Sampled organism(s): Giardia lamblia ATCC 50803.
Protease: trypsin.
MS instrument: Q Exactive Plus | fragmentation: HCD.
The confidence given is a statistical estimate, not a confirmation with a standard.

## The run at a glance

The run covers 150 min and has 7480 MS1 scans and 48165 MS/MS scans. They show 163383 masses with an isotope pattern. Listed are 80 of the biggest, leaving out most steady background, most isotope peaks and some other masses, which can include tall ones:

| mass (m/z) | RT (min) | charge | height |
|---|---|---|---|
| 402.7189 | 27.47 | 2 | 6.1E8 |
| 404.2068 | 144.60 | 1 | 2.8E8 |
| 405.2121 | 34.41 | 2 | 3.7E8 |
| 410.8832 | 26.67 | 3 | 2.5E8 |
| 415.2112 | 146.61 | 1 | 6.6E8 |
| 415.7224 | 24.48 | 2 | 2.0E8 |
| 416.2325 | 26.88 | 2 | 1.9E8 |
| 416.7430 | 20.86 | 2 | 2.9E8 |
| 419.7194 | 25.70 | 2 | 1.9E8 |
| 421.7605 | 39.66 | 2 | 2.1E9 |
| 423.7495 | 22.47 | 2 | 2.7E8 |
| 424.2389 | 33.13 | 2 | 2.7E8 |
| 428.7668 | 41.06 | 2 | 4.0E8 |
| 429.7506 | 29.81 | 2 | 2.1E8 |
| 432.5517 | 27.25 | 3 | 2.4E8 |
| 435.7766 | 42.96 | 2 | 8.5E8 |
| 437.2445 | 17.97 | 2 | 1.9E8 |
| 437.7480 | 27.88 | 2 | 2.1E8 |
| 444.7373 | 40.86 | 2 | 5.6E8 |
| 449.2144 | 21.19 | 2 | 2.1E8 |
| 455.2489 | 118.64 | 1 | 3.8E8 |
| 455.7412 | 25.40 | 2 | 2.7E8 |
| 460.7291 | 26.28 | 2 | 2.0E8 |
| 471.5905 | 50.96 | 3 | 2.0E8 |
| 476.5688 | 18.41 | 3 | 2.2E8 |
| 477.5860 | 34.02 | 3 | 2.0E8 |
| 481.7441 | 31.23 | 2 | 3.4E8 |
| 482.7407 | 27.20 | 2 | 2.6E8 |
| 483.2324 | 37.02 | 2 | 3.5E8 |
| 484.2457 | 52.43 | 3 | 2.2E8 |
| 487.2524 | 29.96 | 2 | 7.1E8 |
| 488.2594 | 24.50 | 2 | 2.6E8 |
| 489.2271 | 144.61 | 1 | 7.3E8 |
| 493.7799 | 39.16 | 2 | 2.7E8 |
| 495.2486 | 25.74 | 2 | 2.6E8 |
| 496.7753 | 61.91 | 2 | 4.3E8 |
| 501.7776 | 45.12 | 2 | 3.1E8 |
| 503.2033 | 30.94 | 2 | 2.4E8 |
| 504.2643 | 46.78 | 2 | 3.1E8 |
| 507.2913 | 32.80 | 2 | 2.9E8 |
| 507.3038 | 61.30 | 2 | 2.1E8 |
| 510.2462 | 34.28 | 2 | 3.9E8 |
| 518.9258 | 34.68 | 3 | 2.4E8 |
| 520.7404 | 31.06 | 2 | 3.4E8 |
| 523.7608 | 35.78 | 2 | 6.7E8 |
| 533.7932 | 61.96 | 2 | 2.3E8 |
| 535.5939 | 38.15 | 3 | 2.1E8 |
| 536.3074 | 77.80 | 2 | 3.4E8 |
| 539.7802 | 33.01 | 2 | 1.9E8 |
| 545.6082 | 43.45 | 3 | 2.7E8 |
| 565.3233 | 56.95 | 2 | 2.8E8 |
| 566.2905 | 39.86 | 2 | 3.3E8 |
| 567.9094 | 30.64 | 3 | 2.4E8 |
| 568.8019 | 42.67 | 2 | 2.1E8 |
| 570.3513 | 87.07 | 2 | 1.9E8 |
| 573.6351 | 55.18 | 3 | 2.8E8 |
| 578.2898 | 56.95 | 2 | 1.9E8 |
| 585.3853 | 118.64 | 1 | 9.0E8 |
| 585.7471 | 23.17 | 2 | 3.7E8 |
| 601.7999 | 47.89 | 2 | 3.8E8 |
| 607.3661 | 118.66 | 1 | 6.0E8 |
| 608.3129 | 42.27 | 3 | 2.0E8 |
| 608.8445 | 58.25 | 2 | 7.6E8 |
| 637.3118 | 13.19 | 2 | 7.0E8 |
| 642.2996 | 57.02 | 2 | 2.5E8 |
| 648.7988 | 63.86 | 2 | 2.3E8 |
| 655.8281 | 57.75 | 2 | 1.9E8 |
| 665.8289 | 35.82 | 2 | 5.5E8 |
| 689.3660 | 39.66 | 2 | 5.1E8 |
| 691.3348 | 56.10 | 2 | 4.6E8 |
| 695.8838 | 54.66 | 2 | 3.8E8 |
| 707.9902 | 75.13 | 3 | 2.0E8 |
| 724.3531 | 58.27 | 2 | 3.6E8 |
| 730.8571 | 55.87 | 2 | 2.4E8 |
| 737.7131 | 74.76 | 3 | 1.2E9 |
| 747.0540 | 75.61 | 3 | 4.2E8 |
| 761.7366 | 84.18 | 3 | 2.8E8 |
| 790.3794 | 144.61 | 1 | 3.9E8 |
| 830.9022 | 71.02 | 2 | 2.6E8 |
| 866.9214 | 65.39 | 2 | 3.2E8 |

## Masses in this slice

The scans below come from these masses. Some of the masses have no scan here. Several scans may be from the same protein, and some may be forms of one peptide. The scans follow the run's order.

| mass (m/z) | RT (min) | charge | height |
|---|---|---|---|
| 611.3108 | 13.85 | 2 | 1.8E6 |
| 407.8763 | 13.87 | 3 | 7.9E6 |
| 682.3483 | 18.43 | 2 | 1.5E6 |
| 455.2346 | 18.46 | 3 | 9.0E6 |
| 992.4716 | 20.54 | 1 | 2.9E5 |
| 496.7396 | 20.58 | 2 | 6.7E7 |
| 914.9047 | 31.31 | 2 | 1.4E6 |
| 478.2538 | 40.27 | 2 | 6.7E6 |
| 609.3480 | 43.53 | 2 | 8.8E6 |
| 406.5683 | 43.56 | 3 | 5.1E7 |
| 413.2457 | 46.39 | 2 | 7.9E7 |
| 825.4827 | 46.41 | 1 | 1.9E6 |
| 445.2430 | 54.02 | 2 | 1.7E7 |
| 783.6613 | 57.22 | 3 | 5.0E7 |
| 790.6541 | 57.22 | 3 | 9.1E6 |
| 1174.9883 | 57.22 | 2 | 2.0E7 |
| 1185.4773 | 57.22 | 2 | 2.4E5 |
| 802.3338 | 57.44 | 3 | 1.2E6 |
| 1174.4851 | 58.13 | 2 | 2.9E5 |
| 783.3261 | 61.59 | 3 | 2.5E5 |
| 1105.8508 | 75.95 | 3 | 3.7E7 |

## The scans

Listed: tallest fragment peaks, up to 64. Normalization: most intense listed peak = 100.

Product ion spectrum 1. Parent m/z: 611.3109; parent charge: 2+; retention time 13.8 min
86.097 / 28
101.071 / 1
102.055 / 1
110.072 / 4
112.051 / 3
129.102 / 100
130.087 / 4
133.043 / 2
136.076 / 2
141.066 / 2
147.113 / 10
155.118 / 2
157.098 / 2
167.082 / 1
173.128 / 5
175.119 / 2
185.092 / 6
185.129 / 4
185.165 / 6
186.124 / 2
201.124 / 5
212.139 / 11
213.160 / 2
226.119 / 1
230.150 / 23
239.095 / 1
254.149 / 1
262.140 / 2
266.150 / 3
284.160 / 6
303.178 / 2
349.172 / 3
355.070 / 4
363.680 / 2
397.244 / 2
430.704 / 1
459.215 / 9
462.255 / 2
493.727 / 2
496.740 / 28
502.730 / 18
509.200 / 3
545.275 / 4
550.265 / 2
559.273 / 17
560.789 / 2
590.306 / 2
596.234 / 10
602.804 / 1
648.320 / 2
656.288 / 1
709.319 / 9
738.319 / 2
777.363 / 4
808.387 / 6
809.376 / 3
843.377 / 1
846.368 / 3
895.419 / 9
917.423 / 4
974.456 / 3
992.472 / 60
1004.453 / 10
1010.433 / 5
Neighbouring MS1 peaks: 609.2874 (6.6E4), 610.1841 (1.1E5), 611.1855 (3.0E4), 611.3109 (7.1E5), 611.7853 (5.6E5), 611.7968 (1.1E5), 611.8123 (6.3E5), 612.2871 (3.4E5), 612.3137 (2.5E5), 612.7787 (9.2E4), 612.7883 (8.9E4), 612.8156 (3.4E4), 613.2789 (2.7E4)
Peaks accounted for:
86.097: Imm-L/I
129.102: y1-H2O
130.087: y1-NH3
133.043: Imm-C(cam)
147.113: y1
157.098: PS-CO internal
167.082: PS-H2O internal
173.128: IS-CO internal
185.092: PS internal
185.165: VI-CO internal
201.124: IS internal
212.139: b2-H2O
213.160: VI internal
230.150: b2
262.140: y2
266.150: PSV-H2O internal
284.160: PSV internal
349.172: y3
397.244: PSVI internal
496.740: y9(2+)
509.200: y4
560.789: y10(2+)
596.234: y5
602.804: precursor-NH3(2+)
709.319: y6
808.387: y7
895.419: y8
974.456: y9-H2O
992.472: y9
Call: TKPSVISC[+57.0215]SDK
Estimated confidence: 99%
Source protein: VSP with INR (GL50803_0014586, A0A644F893)

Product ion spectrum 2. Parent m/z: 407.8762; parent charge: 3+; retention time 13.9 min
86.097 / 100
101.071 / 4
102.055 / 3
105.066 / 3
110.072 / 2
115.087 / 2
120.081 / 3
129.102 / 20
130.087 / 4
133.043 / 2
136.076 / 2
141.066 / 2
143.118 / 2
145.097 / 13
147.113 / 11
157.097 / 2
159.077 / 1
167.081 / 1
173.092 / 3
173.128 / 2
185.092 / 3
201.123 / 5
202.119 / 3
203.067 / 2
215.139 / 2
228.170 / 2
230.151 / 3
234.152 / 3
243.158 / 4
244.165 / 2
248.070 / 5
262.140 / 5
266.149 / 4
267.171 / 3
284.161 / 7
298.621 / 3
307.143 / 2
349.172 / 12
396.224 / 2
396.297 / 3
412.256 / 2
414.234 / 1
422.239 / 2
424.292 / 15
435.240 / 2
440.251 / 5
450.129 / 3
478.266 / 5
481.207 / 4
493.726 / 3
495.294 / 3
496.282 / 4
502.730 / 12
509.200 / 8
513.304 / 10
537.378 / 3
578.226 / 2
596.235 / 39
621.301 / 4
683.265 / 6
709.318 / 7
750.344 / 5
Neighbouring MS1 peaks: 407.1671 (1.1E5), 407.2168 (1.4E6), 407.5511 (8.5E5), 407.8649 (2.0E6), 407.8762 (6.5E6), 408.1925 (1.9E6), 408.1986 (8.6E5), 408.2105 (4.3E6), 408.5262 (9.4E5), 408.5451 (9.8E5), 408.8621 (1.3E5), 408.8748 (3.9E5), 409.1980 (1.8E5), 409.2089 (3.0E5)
Same neutral mass as scan 1, at another charge and at about the same time. Recurring here: scan 1's b2, y1, y2, y3, y4, y5 and y6.
Peaks accounted for:
86.097: Imm-L/I
129.102: y1-H2O
130.087: y1-NH3
133.043: Imm-C(cam)
147.113: y1
157.097: PS-CO internal
167.081: PS-H2O internal
173.128: IS-CO internal
185.092: PS internal
201.123: IS internal
203.067: SD internal
230.151: b2
248.070: SC[+57.0215] internal
262.140: y2
266.149: PSV-H2O internal
284.161: PSV internal
298.621: y5(2+)
349.172: y3
396.224: b4-H2O
412.256: KPSV internal
414.234: b4
450.129: SC[+57.0215]SD internal
495.294: b5-H2O
496.282: b5-NH3
509.200: y4
513.304: b5
578.226: y5-H2O
596.235: y5
709.318: y6
Call: TKPSVISC[+57.0215]SDK
Estimated confidence: 99%
Source protein: VSP with INR (GL50803_0014586, A0A644F893)

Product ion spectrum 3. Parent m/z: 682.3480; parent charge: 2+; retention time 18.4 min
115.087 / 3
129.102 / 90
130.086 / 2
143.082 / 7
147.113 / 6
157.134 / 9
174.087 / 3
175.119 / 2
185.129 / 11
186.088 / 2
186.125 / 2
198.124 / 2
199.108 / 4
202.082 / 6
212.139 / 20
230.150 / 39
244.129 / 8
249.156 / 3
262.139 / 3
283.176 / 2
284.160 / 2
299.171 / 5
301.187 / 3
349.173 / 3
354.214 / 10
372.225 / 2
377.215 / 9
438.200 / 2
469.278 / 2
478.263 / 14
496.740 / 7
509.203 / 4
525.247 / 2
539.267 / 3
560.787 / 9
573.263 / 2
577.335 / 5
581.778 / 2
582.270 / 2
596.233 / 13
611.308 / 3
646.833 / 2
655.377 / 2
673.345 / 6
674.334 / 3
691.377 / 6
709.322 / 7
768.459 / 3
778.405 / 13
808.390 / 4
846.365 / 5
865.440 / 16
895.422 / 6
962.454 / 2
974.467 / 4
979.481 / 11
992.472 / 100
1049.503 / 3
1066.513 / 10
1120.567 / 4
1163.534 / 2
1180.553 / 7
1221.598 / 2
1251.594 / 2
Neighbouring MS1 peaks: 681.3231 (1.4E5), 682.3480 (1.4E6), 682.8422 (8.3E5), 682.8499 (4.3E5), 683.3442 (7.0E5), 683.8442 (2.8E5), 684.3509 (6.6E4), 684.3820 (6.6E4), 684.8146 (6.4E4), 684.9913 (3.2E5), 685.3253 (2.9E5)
Relative to scan 1, this peptide measures about 142.07 Da heavier. Recurring here: that scan's y4, y5, y6, y7, y8, y9, y9(2+) and y10(2+). Shifted by that mass: that scan's b2 to 372.225 (b4 here).
Peaks accounted for:
115.087: a2
129.102: y1-H2O
130.086: y1-NH3
143.082: b2
147.113: y1
212.139: TK-H2O internal
230.150: TK internal
244.129: b3
262.139: y2
283.176: ATK-H2O internal
284.160: PSV internal
301.187: ATK internal
349.173: y3
354.214: b4-H2O
372.225: b4
469.278: b5
496.740: y9(2+)
509.203: y4
560.787: y10(2+)
596.233: y5
611.308: y11(2+)
646.833: y12(2+)
655.377: b7
673.345: precursor-H2O(2+)
709.322: y6
768.459: b8
808.390: y7
895.422: y8
974.467: y9-H2O
992.472: y9
1120.567: y10
Call: AATKPSVISC[+57.0215]SDK
Estimated confidence: 99%
Source protein: VSP with INR (GL50803_0014586, A0A644F893)

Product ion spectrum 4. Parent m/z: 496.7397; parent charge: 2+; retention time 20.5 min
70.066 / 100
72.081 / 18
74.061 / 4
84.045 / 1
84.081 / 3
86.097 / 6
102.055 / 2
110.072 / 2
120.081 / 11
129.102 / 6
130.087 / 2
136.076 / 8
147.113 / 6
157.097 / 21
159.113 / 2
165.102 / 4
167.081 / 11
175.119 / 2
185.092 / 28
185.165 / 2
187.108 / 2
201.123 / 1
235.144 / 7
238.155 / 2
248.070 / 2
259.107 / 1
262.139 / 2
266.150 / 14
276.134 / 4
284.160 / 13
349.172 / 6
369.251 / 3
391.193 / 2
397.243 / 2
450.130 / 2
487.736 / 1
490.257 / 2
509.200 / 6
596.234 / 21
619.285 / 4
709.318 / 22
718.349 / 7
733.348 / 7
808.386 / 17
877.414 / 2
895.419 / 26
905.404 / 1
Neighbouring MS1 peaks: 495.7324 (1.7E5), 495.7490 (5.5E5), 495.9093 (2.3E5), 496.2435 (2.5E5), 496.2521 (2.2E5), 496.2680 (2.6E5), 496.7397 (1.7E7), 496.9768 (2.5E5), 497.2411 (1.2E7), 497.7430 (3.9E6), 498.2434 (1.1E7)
Compared with scan 2, the neutral mass is about 229.14 Da lighter. The peaks in common include scan 2's y1, y2, y3, y4, y5 and y6. Moved by the same mass: scan 2's b4 to 185.092 (b2 here), b5 to 284.160 (b3 here).
Peaks accounted for:
70.066: Imm-P
72.081: Imm-V
84.081: Imm-K-NH3
86.097: Imm-L/I
129.102: y1-H2O
130.087: y1-NH3
147.113: y1
157.097: a2
159.113: SV-CO internal
167.081: b2-H2O
185.092: b2
187.108: SV internal
201.123: IS internal
248.070: SC[+57.0215] internal
262.139: y2
266.150: b3-H2O
284.160: b3
349.172: y3
369.251: a4
397.243: b4
450.130: SC[+57.0215]SD internal
487.736: precursor-H2O(2+)
509.200: y4
596.234: y5
709.318: y6
808.386: y7
877.414: y8-H2O
895.419: y8
Call: PSVISC[+57.0215]SDK
Estimated confidence: 99%
Source protein: VSP with INR (GL50803_0014586, A0A644F893)

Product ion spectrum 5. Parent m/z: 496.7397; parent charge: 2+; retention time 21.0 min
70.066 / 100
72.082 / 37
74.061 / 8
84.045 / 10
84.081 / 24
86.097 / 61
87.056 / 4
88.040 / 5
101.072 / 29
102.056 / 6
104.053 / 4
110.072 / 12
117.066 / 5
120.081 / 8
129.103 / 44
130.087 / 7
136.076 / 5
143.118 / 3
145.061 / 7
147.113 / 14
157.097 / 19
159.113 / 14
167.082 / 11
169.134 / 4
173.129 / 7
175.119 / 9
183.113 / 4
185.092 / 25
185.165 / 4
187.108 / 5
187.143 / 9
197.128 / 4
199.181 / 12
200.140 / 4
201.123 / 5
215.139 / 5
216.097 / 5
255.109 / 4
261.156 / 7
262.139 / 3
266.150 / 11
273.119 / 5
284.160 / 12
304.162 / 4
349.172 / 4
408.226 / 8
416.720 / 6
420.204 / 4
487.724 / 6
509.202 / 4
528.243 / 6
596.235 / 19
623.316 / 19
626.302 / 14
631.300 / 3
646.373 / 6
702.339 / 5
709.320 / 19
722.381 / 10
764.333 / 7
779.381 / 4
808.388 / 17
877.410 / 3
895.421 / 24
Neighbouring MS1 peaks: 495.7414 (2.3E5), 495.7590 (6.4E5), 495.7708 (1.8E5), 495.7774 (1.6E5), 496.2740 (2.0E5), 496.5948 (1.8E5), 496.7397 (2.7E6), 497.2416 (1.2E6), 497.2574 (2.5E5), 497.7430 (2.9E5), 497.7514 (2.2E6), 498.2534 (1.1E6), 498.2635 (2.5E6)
The same precursor as scan 4. Shared peaks include scan 4's y1, y2, y3, y4, y5, y6, y7 and y8.
Peaks accounted for:
70.066: Imm-P
72.082: Imm-V
84.081: Imm-K-NH3
86.097: Imm-L/I
88.040: Imm-D
129.103: y1-H2O
130.087: y1-NH3
147.113: y1
157.097: a2
159.113: SV-CO internal
167.082: b2-H2O
173.129: IS-CO internal
183.113: IS-H2O internal
185.092: b2
187.108: SV internal
201.123: IS internal
262.139: y2
266.150: b3-H2O
284.160: b3
349.172: y3
509.202: y4
596.235: y5
626.302: b6-H2O
709.320: y6
808.388: y7
877.410: y8-H2O
895.421: y8
Call: PSVISC[+57.0215]SDK
Estimated confidence: 99%
Source protein: VSP with INR (GL50803_0014586, A0A644F893)

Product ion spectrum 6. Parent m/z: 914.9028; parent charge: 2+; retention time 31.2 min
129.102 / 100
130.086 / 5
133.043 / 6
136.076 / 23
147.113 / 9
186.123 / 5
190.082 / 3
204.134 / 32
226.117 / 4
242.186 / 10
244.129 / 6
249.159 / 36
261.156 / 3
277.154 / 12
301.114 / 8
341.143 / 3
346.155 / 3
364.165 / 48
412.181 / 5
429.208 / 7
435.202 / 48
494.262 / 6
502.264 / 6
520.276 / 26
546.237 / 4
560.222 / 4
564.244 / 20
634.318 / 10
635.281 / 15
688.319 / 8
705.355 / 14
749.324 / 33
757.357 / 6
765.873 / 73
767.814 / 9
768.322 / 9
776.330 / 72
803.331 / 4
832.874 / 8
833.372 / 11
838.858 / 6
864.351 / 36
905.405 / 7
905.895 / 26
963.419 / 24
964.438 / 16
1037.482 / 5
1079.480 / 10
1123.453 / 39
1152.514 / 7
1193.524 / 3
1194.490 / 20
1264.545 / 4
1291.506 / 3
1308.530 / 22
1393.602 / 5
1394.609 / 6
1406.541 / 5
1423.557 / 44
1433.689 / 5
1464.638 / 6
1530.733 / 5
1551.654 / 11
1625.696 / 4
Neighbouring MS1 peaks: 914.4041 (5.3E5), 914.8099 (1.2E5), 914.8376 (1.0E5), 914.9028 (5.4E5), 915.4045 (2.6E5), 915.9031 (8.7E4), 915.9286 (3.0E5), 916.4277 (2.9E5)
Peaks accounted for:
129.102: y1-H2O
130.086: y1-NH3
133.043: Imm-C(cam)
136.076: Imm-Y
147.113: y1
186.123: y2-H2O
204.134: y2
242.186: LK internal
244.129: KD internal
249.159: a2
277.154: b2
301.114: DNA internal
346.155: y3-H2O
364.165: y3
429.208: KDNA internal
435.202: y4
502.264: b4-H2O
520.276: b4
546.237: y5-H2O
564.244: y5
634.318: b5
635.281: y6
705.355: b6
749.324: y7
767.814: y14-NH3(2+)
768.322: y14-NH3(2+) 13C
776.330: y14(2+)
832.874: y15(2+)
833.372: y15(2+) 13C
864.351: y8
905.405: precursor-H2O(2+)
905.895: precursor-NH3(2+)
963.419: y9
1079.480: b9
1123.453: y10
1193.524: b10
1194.490: y11
1291.506: y12-NH3
1308.530: y12
1393.602: b12
1394.609: b12 13C
1406.541: y13-NH3
1423.557: y13
1464.638: b13
1551.654: y14
Call: YLKDNAC[+57.0215]VDNAEAC[+57.0215]GK picked at isotope +1
Estimated confidence: 99%
Source protein: VSP with INR (GL50803_0014586, A0A644F893)

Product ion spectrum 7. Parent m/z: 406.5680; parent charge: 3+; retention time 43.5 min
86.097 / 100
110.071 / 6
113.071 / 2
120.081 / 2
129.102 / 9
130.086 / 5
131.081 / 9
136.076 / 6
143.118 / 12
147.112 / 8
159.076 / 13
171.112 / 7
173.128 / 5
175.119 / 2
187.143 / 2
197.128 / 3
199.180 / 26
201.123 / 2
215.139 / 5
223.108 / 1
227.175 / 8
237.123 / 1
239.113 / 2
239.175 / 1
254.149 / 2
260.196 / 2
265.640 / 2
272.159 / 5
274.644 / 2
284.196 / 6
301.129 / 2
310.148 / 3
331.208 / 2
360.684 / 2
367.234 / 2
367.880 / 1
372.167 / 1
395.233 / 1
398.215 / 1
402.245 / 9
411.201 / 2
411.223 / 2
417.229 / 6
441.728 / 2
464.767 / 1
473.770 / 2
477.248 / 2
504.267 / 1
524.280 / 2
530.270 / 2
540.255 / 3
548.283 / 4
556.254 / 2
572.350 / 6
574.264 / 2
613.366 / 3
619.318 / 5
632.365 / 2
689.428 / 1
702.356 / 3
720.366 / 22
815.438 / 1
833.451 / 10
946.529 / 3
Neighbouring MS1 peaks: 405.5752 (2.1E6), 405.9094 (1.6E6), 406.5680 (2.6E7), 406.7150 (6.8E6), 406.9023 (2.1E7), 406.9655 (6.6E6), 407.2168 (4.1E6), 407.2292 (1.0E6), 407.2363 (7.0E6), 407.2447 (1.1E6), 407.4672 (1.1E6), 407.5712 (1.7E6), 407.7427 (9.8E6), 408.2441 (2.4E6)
Peaks accounted for:
86.097: Imm-L/I
110.071: Imm-H
129.102: y1-H2O
130.086: y1-NH3
131.081: a2
136.076: Imm-Y
143.118: GL-CO internal
147.112: y1
159.076: b2
171.112: GL internal
187.143: IT-CO internal
197.128: IT-H2O internal
199.180: LL-CO internal
215.139: IT internal
227.175: LL internal
239.113: HT internal
254.149: b3-H2O
265.640: y4-H2O(2+)
272.159: b3
274.644: y4(2+)
284.196: GLL internal
310.148: TAH internal
360.684: y6(2+)
367.234: b4-H2O
395.233: b8-H2O(2+)
411.201: TAHT internal
411.223: y3
417.229: y7(2+)
464.767: y8-H2O(2+)
473.770: y8(2+)
530.270: y4-H2O
548.283: y4
619.318: y5
702.356: y6-H2O
720.366: y6
815.438: y7-H2O
833.451: y7
946.529: y8
Call: TGLLITAHTYK
Estimated confidence: 99%
Source protein: VSP with INR (GL50803_0014586, A0A644F893)

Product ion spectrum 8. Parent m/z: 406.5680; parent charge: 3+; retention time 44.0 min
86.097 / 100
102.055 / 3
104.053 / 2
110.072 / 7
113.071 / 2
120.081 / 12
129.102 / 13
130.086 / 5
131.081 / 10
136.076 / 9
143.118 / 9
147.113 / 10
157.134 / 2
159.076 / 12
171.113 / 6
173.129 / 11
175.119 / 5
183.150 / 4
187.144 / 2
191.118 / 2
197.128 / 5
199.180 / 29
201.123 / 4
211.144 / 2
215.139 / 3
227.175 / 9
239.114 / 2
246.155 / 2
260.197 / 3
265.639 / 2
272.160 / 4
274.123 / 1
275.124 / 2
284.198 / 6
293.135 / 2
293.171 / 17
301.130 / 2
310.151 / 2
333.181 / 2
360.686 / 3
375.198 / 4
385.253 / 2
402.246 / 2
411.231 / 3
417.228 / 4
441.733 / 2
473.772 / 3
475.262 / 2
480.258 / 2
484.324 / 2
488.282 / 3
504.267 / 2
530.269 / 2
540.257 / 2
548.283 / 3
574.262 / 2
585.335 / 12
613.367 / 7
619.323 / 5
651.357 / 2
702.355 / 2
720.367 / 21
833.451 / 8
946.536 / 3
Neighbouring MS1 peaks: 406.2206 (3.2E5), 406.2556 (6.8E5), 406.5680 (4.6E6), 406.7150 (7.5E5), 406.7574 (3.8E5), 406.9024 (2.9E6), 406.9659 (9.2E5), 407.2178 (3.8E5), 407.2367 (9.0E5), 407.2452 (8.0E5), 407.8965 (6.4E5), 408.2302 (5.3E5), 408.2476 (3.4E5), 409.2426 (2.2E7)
The same precursor as scan 7. Shared peaks include that scan's y4, y5, y6, y6(2+), y7, y7(2+), y8 and y8(2+).
Peaks accounted for:
86.097: Imm-L/I
110.072: Imm-H
129.102: y1-H2O
130.086: y1-NH3
131.081: a2
136.076: Imm-Y
143.118: GL-CO internal
147.113: y1
159.076: b2
171.113: GL internal
187.144: IT-CO internal
197.128: IT-H2O internal
199.180: LL-CO internal
215.139: IT internal
227.175: LL internal
239.114: HT internal
265.639: y4-H2O(2+)
272.160: b3
284.198: GLL internal
310.151: TAH internal
360.686: y6(2+)
417.228: y7(2+)
473.772: y8(2+)
530.269: y4-H2O
548.283: y4
619.323: y5
702.355: y6-H2O
720.367: y6
833.451: y7
946.536: y8
Call: TGLLITAHTYK
Estimated confidence: 99%
Source protein: VSP with INR (GL50803_0014586, A0A644F893)

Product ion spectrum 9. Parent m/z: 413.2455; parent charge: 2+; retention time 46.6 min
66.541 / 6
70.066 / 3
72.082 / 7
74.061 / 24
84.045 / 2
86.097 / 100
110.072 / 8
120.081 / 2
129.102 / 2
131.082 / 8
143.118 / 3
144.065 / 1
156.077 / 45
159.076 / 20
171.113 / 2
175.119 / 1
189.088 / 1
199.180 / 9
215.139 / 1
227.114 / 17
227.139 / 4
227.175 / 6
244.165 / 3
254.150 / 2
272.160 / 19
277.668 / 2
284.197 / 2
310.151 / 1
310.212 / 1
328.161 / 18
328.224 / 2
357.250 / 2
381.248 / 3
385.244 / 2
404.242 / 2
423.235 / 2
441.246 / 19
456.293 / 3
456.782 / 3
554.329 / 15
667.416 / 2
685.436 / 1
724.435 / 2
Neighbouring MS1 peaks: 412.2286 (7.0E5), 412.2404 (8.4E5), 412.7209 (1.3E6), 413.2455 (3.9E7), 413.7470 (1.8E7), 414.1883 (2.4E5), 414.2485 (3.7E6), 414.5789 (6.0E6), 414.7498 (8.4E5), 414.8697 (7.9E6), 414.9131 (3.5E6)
Against scan 7, the neutral mass is about 392.21 Da lighter. Shared peaks include scan 7's b2 and b3. Moved by the same mass: that scan's y4 to 156.077 (y1 here), y5 to 227.114 (y2 here), y6 to 328.161 (y3 here), y7 to 441.246 (y4 here), y8 to 554.329 (y5 here).
Peaks accounted for:
74.061: a1
86.097: Imm-L/I
110.072: Imm-H
131.082: a2
143.118: GL-CO internal
156.077: y1
159.076: b2
171.113: GL internal
199.180: LL-CO internal
215.139: IT internal
227.114: y2
227.175: LL internal
244.165: a3
254.150: b3-H2O
272.160: b3
277.668: y5(2+)
284.197: GLL internal
310.151: y3-H2O
310.212: LIT-H2O internal
328.161: y3
328.224: LIT internal
357.250: a4
385.244: b4
404.242: precursor-H2O(2+)
423.235: y4-H2O
441.246: y4
554.329: y5
667.416: y6
724.435: y7
Call: TGLLITAH
Estimated confidence: 99%
Source protein: VSP with INR (GL50803_0014586, A0A644F893)

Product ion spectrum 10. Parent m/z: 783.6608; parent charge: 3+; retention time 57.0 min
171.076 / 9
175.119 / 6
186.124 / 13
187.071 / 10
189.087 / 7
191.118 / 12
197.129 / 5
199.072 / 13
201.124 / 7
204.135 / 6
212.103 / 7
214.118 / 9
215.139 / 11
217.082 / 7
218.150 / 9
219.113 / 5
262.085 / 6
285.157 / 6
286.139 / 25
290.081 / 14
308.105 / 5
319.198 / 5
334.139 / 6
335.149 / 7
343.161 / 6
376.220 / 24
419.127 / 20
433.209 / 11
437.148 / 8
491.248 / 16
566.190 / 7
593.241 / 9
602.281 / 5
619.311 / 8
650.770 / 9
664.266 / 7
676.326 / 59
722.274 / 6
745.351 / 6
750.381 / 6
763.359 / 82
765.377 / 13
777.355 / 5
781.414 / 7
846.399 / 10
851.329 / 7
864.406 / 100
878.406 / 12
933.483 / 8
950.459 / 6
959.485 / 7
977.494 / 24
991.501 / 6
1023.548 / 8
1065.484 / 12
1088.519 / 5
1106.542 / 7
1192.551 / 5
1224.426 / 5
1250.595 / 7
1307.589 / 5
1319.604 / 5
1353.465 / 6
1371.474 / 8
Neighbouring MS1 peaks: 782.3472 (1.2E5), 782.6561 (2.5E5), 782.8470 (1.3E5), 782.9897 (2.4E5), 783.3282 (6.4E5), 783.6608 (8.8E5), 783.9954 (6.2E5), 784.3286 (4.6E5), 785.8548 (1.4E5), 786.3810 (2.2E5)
Peaks accounted for:
171.076: TS-H2O internal
189.087: TS internal
197.129: LT-H2O internal
199.072: SE-H2O internal
201.124: y2-NH3
215.139: LT internal
217.082: SE internal
218.150: y2
262.085: C[+57.0215]E-CO internal
286.139: b3
290.081: C[+57.0215]E internal
308.105: FC[+57.0215] internal
319.198: y3
376.220: y4
419.127: C[+57.0215]EE internal
433.209: b4
437.148: EFC[+57.0215] internal
491.248: y5
566.190: EFC[+57.0215]E internal
593.241: b5
602.281: y6-NH3
619.311: y6
676.326: y7
722.274: b6
745.351: y8-H2O
763.359: y8
846.399: y9-H2O
851.329: b7
864.406: y9
959.485: y10-H2O
977.494: y10
1088.519: y11-H2O
1106.542: y11
1224.426: b11-H2O
1250.595: y13
1319.604: y14-H2O
1353.465: b12-H2O
1371.474: b12
Call: GVEFC[+57.0215]EEC[+57.0215]SGSELTSGQDGTAK picked at isotope +1
Estimated confidence: 99%
Source protein: VSP with INR (GL50803_0014586, A0A644F893)

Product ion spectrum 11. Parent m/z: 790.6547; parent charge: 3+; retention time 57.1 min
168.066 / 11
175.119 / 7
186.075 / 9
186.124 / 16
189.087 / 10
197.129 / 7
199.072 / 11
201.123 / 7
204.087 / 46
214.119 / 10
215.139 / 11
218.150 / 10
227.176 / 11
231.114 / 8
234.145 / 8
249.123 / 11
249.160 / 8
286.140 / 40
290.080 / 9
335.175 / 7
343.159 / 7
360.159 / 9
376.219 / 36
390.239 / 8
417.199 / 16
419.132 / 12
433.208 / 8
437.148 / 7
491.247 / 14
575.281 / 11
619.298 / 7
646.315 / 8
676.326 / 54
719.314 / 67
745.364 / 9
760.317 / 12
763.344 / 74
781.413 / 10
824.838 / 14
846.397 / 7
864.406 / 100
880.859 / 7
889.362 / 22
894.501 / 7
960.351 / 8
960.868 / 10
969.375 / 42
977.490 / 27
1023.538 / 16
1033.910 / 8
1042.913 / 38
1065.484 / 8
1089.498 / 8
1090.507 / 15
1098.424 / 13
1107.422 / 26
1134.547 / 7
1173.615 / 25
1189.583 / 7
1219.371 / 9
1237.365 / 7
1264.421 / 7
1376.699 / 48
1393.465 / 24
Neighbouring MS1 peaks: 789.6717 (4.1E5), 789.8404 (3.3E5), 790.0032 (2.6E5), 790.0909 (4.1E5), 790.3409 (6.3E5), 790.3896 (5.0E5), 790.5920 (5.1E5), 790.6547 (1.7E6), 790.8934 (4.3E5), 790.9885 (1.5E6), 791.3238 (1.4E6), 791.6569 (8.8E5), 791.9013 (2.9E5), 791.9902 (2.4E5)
Peaks accounted for:
189.087: TS internal
197.129: LT-H2O internal
201.123: y2-NH3
215.139: LT internal
218.150: y2
286.140: b3
290.080: C[+57.0215]E internal
376.219: y4
433.208: b4
437.148: EFC[+57.0215] internal
491.247: y5
676.326: y7
824.838: y16(2+)
846.397: y9-H2O
864.406: y9
889.362: y17(2+)
960.868: y18-NH3(2+)
969.375: y18(2+)
977.490: y10
1033.910: y19-H2O(2+)
1042.913: y19(2+)
1089.498: y11-NH3
1098.424: y20-H2O(2+)
1264.421: b11
1393.465: b12
Call: GVEFC[+57.0215]EEC[+57.0215]SGSELTSGQDGTAK with a sodium ion in place of a proton (+21.982 Da); the site is not settled
Estimated confidence: 90%
Source protein: VSP with INR (GL50803_0014586, A0A644F893)

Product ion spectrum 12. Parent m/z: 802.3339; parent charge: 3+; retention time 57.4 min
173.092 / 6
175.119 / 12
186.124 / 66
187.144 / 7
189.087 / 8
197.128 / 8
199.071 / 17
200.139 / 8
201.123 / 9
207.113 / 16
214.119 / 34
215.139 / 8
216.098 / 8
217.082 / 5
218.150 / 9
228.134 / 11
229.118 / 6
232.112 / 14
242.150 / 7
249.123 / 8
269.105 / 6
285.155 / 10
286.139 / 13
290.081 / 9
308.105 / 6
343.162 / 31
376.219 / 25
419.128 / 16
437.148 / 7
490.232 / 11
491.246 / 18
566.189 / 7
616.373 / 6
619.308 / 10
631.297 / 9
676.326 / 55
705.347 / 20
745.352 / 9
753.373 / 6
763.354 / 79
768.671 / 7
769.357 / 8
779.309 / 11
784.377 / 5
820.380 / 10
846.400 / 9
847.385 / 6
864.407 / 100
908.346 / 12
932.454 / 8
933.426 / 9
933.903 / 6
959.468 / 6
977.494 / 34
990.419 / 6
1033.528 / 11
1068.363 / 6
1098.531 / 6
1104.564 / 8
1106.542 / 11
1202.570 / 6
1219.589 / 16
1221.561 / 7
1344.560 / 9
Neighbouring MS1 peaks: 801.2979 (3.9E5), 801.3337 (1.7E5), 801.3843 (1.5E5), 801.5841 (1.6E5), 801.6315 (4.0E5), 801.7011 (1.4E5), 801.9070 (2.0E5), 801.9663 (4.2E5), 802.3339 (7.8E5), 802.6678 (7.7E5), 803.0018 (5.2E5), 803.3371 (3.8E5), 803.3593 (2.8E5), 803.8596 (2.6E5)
Compared with scan 11, this peptide measures about 35.04 Da heavier. Shared peaks include that scan's y2, y4, y5, y7, y9 and y10.
Peaks accounted for:
173.092: TA internal
186.124: a2
187.144: LT-CO internal
189.087: TS internal
197.128: LT-H2O internal
199.071: SE-H2O internal
200.139: y2-H2O
201.123: y2-NH3
214.119: b2
215.139: LT internal
217.082: SE internal
218.150: y2
229.118: VE internal
290.081: C[+57.0215]E internal
308.105: FC[+57.0215] internal
343.162: b3
376.219: y4
437.148: EFC[+57.0215] internal
490.232: b4
491.246: y5
566.189: EFC[+57.0215]E internal
619.308: y6
676.326: y7
745.352: y8-H2O
763.354: y8
779.309: b6
846.400: y9-H2O
847.385: y9-NH3
864.407: y9
908.346: b7
977.494: y10
1106.542: y11
Call: [+57.0215]-GVEFC[+57.0215]EEC[+57.0215]SGSELTSGQDGTAK
Estimated confidence: 70%
Source protein: VSP with INR (GL50803_0014586, A0A644F893), if the peptide is right

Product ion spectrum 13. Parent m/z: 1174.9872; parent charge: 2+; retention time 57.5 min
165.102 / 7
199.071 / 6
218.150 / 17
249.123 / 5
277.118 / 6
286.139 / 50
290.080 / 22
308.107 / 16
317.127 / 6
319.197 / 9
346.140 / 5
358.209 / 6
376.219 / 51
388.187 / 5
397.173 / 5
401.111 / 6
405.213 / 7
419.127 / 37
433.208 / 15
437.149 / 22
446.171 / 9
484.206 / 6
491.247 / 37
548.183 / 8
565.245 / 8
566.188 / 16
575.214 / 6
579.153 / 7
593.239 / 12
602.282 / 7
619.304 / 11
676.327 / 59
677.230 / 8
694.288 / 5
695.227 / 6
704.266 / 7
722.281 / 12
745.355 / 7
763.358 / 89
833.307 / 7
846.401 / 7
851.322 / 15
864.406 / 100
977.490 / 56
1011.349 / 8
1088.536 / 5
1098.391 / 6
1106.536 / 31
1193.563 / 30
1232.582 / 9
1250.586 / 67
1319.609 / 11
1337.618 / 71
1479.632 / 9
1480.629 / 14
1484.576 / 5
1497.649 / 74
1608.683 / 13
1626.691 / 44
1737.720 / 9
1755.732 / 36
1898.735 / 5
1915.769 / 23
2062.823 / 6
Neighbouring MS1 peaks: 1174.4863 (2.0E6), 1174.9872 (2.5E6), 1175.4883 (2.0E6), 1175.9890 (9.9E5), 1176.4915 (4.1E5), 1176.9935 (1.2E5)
Peaks accounted for:
218.150: y2
249.123: EF-CO internal
277.118: EF internal
286.139: b3
290.080: C[+57.0215]E internal
308.107: FC[+57.0215] internal
319.197: y3
358.209: y4-H2O
376.219: y4
405.213: a4
433.208: b4
437.149: EFC[+57.0215] internal
491.247: y5
565.245: a5
566.188: EFC[+57.0215]E internal
579.153: C[+57.0215]EEC[+57.0215] internal
593.239: b5
602.282: y6-NH3
619.304: y6
676.327: y7
694.288: a6
704.266: b6-H2O
722.281: b6
763.358: y8
833.307: b7-H2O
846.401: y9-H2O
851.322: b7
864.406: y9
977.490: y10
1011.349: b8
1098.391: b9
1106.536: y11
1193.563: y12
1232.582: y13-H2O
1250.586: y13
1319.609: y14-H2O
1337.618: y14
1479.632: y15-H2O
1480.629: y15-NH3
1484.576: b13
1497.649: y15
1608.683: y16-H2O
1626.691: y16
1737.720: y17-H2O
1755.732: y17
1898.735: y18-NH3
1915.769: y18
2062.823: y19
Call: GVEFC[+57.0215]EEC[+57.0215]SGSELTSGQDGTAK picked at isotope +1
Estimated confidence: 99%
Source protein: VSP with INR (GL50803_0014586, A0A644F893)

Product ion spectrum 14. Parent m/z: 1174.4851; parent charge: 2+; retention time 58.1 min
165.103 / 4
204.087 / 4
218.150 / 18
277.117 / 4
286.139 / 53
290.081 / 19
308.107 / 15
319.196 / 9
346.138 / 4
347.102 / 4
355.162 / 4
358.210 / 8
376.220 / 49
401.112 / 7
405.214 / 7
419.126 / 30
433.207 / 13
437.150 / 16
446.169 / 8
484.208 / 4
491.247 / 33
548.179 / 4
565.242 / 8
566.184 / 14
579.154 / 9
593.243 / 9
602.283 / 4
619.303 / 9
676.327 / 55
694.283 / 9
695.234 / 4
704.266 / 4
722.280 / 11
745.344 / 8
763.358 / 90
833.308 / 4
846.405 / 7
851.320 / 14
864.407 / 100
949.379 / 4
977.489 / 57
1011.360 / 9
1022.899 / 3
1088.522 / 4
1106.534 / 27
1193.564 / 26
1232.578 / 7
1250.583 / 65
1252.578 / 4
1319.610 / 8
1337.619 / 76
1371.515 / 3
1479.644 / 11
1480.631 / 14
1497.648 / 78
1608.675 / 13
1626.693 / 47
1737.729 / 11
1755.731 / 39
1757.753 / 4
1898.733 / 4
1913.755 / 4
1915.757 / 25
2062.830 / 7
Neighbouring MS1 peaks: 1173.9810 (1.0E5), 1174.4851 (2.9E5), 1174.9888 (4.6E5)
Compared with scan 11, the neutral mass is about 21.99 Da lighter. Recurring here: scan 11's b3, b4, y2, y4, y5, y7, y9 and y10.
Peaks accounted for:
218.150: y2
277.117: EF internal
286.139: b3
290.081: C[+57.0215]E internal
308.107: FC[+57.0215] internal
319.196: y3
358.210: y4-H2O
376.220: y4
401.112: C[+57.0215]EE-H2O internal
405.214: a4
419.126: C[+57.0215]EE internal
433.207: b4
437.150: EFC[+57.0215] internal
491.247: y5
565.242: a5
579.154: C[+57.0215]EEC[+57.0215] internal
593.243: b5
602.283: y6-NH3
619.303: y6
676.327: y7
694.283: a6
704.266: b6-H2O
722.280: b6
745.344: y8-H2O
763.358: y8
833.308: b7-H2O
846.405: y9-H2O
851.320: b7
864.407: y9
949.379: y18-H2O(2+)
977.489: y10
1011.360: b8
1088.522: y11-H2O
1106.534: y11
1193.564: y12
1232.578: y13-H2O
1250.583: y13
1319.610: y14-H2O
1337.619: y14
1479.644: y15-H2O
1480.631: y15-NH3
1497.648: y15
1608.675: y16-H2O
1626.693: y16
1737.729: y17-H2O
1755.731: y17
1898.733: y18-NH3
1915.757: y18
2062.830: y19
Call: GVEFC[+57.0215]EEC[+57.0215]SGSELTSGQDGTAK
Estimated confidence: 99%
Source protein: VSP with INR (GL50803_0014586, A0A644F893)

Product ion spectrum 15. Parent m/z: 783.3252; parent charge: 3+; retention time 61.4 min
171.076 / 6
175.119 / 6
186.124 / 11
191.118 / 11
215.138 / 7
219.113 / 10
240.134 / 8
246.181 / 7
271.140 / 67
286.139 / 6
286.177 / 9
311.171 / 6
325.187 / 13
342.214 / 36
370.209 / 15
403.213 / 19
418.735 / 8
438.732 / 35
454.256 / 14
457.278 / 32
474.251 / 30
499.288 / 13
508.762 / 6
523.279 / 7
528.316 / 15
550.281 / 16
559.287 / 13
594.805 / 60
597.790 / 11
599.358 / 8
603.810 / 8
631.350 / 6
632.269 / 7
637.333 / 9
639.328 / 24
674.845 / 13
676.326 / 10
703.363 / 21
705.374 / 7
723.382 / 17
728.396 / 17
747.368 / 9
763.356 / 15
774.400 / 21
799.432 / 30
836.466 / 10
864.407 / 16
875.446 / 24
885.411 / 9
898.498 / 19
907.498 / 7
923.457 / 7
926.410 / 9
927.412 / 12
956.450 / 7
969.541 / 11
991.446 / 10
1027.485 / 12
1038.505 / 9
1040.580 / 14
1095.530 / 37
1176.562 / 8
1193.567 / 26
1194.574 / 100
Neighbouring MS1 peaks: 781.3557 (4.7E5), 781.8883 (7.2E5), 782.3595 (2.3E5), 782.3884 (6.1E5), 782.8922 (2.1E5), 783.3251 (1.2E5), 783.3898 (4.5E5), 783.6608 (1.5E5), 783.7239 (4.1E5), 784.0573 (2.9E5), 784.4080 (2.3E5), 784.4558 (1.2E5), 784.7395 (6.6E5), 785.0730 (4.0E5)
Same neutral mass as scan 14, in a different charge state, but 3 min later. The peaks in common include scan 14's b3, y7, y8, y9 and y12.
Peaks accounted for:
286.139: b3
676.326: y7
763.356: y8
864.407: y9
1193.567: y12
Call: GVEFC[+57.0215]EEC[+57.0215]SGSELTSGQDGTAK
Estimated confidence: 60%
Source protein: VSP with INR (GL50803_0014586, A0A644F893), if the peptide is right

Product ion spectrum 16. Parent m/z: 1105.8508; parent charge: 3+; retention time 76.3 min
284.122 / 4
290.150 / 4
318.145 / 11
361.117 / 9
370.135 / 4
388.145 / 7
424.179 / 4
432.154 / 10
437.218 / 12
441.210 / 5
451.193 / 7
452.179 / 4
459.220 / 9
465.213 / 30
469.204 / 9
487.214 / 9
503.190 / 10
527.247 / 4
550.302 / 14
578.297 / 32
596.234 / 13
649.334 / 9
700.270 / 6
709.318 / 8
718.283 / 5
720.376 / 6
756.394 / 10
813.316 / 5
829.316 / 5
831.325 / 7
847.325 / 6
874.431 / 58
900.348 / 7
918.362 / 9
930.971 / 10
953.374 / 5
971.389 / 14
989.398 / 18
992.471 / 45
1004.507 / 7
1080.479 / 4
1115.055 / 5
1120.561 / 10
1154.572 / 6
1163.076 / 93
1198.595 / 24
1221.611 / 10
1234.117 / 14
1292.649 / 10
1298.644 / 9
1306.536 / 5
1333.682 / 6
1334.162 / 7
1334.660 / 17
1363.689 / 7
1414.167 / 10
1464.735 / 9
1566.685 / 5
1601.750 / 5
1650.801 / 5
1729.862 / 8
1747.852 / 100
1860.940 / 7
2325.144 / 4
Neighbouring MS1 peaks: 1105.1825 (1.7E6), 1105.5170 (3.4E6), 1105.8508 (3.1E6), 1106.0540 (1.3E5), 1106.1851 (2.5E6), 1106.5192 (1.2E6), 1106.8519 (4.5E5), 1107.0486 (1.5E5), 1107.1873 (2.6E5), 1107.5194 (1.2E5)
Peaks accounted for:
284.122: PGE internal
318.145: PGY internal
361.117: C[+57.0215]AE internal
370.135: b5-H2O
388.145: b5
432.154: N[+0.9840]GVC[+57.0215] internal
459.220: a6
465.213: PGYF internal
469.204: b6-H2O
487.214: b6
527.247: PGETAA internal
578.297: PGYFI internal
596.234: y5
700.270: b8-H2O
709.318: y6
718.283: b8
829.316: b9-H2O
847.325: b9
874.431: y17(2+)
900.348: b10-H2O
918.362: b10
930.971: y18(2+)
971.389: b11-H2O
989.398: b11
992.471: y9
1004.507: y19(2+)
1120.561: y10
1154.572: y22-NH3(2+)
1163.076: y22(2+)
1198.595: y23(2+)
1221.611: y11
1234.117: y24(2+)
1292.649: y12
1298.644: y25(2+)
1306.536: b14
1334.162: y26(2+)
1334.660: y26(2+) 13C
1363.689: y13
1414.167: y27(2+)
1464.735: y14
1566.685: b16
1650.801: y16
1747.852: y17
1860.940: y18
2325.144: y22
Call: SAGN[+0.9840]GVC[+57.0215]AEAAPGYFIPGETAATKPSVISC[+57.0215]SDK picked at isotope +2
Estimated confidence: 90%
Source protein: VSP with INR (GL50803_0014586, A0A644F893)

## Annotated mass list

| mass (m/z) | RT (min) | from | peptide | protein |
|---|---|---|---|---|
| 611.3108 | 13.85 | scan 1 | TKPSVISC[+57.0215]SDK | VSP with INR (A0A644F893) |
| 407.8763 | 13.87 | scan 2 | TKPSVISC[+57.0215]SDK | VSP with INR (A0A644F893) |
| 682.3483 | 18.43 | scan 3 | AATKPSVISC[+57.0215]SDK | VSP with INR (A0A644F893) |
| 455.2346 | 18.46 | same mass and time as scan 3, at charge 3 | AATKPSVISC[+57.0215]SDK | VSP with INR (A0A644F893) |
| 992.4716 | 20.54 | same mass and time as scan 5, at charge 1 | PSVISC[+57.0215]SDK | VSP with INR (A0A644F893) |
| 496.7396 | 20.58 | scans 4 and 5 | PSVISC[+57.0215]SDK | VSP with INR (A0A644F893) |
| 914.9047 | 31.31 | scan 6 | YLKDNAC[+57.0215]VDNAEAC[+57.0215]GK picked at isotope +1 | VSP with INR (A0A644F893) |
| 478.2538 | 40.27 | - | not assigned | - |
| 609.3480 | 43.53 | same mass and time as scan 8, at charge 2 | TGLLITAHTYK | VSP with INR (A0A644F893) |
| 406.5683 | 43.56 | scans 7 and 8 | TGLLITAHTYK | VSP with INR (A0A644F893) |
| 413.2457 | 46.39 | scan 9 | TGLLITAH | VSP with INR (A0A644F893) |
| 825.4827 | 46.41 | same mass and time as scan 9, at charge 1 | TGLLITAH | VSP with INR (A0A644F893) |
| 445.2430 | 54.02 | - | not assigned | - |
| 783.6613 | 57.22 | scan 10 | GVEFC[+57.0215]EEC[+57.0215]SGSELTSGQDGTAK picked at isotope +1 | VSP with INR (A0A644F893) |
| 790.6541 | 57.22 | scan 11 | GVEFC[+57.0215]EEC[+57.0215]SGSELTSGQDGTAK + a sodium ion in place of a proton (+21.982 Da) (site open) | VSP with INR (A0A644F893) |
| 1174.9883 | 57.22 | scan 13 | GVEFC[+57.0215]EEC[+57.0215]SGSELTSGQDGTAK picked at isotope +1 | VSP with INR (A0A644F893) |
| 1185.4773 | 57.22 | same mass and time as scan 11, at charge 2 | GVEFC[+57.0215]EEC[+57.0215]SGSELTSGQDGTAK with a sodium ion in place of a proton (+21.982 Da); the site is not settled | VSP with INR (A0A644F893) |
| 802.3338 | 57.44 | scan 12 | [+57.0215]-GVEFC[+57.0215]EEC[+57.0215]SGSELTSGQDGTAK (uncertain) | VSP with INR (A0A644F893), if the peptide is right |
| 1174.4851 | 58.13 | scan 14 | GVEFC[+57.0215]EEC[+57.0215]SGSELTSGQDGTAK | VSP with INR (A0A644F893) |
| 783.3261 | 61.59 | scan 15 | GVEFC[+57.0215]EEC[+57.0215]SGSELTSGQDGTAK (uncertain) | VSP with INR (A0A644F893), if the peptide is right |
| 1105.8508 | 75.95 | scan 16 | SAGN[+0.9840]GVC[+57.0215]AEAAPGYFIPGETAATKPSVISC[+57.0215]SDK picked at isotope +2 | VSP with INR (A0A644F893) |

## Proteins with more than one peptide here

- Scans 1, 2, 3, 4, 5, 6, 7, 8, 9, 10, 11, 13, 14 and 16: 8 peptides of VSP with INR (GL50803_0014586, A0A644F893). These scans cover residues 109-174 and 183-198 of its 719 residues. Scans 12 and 15 may belong here too.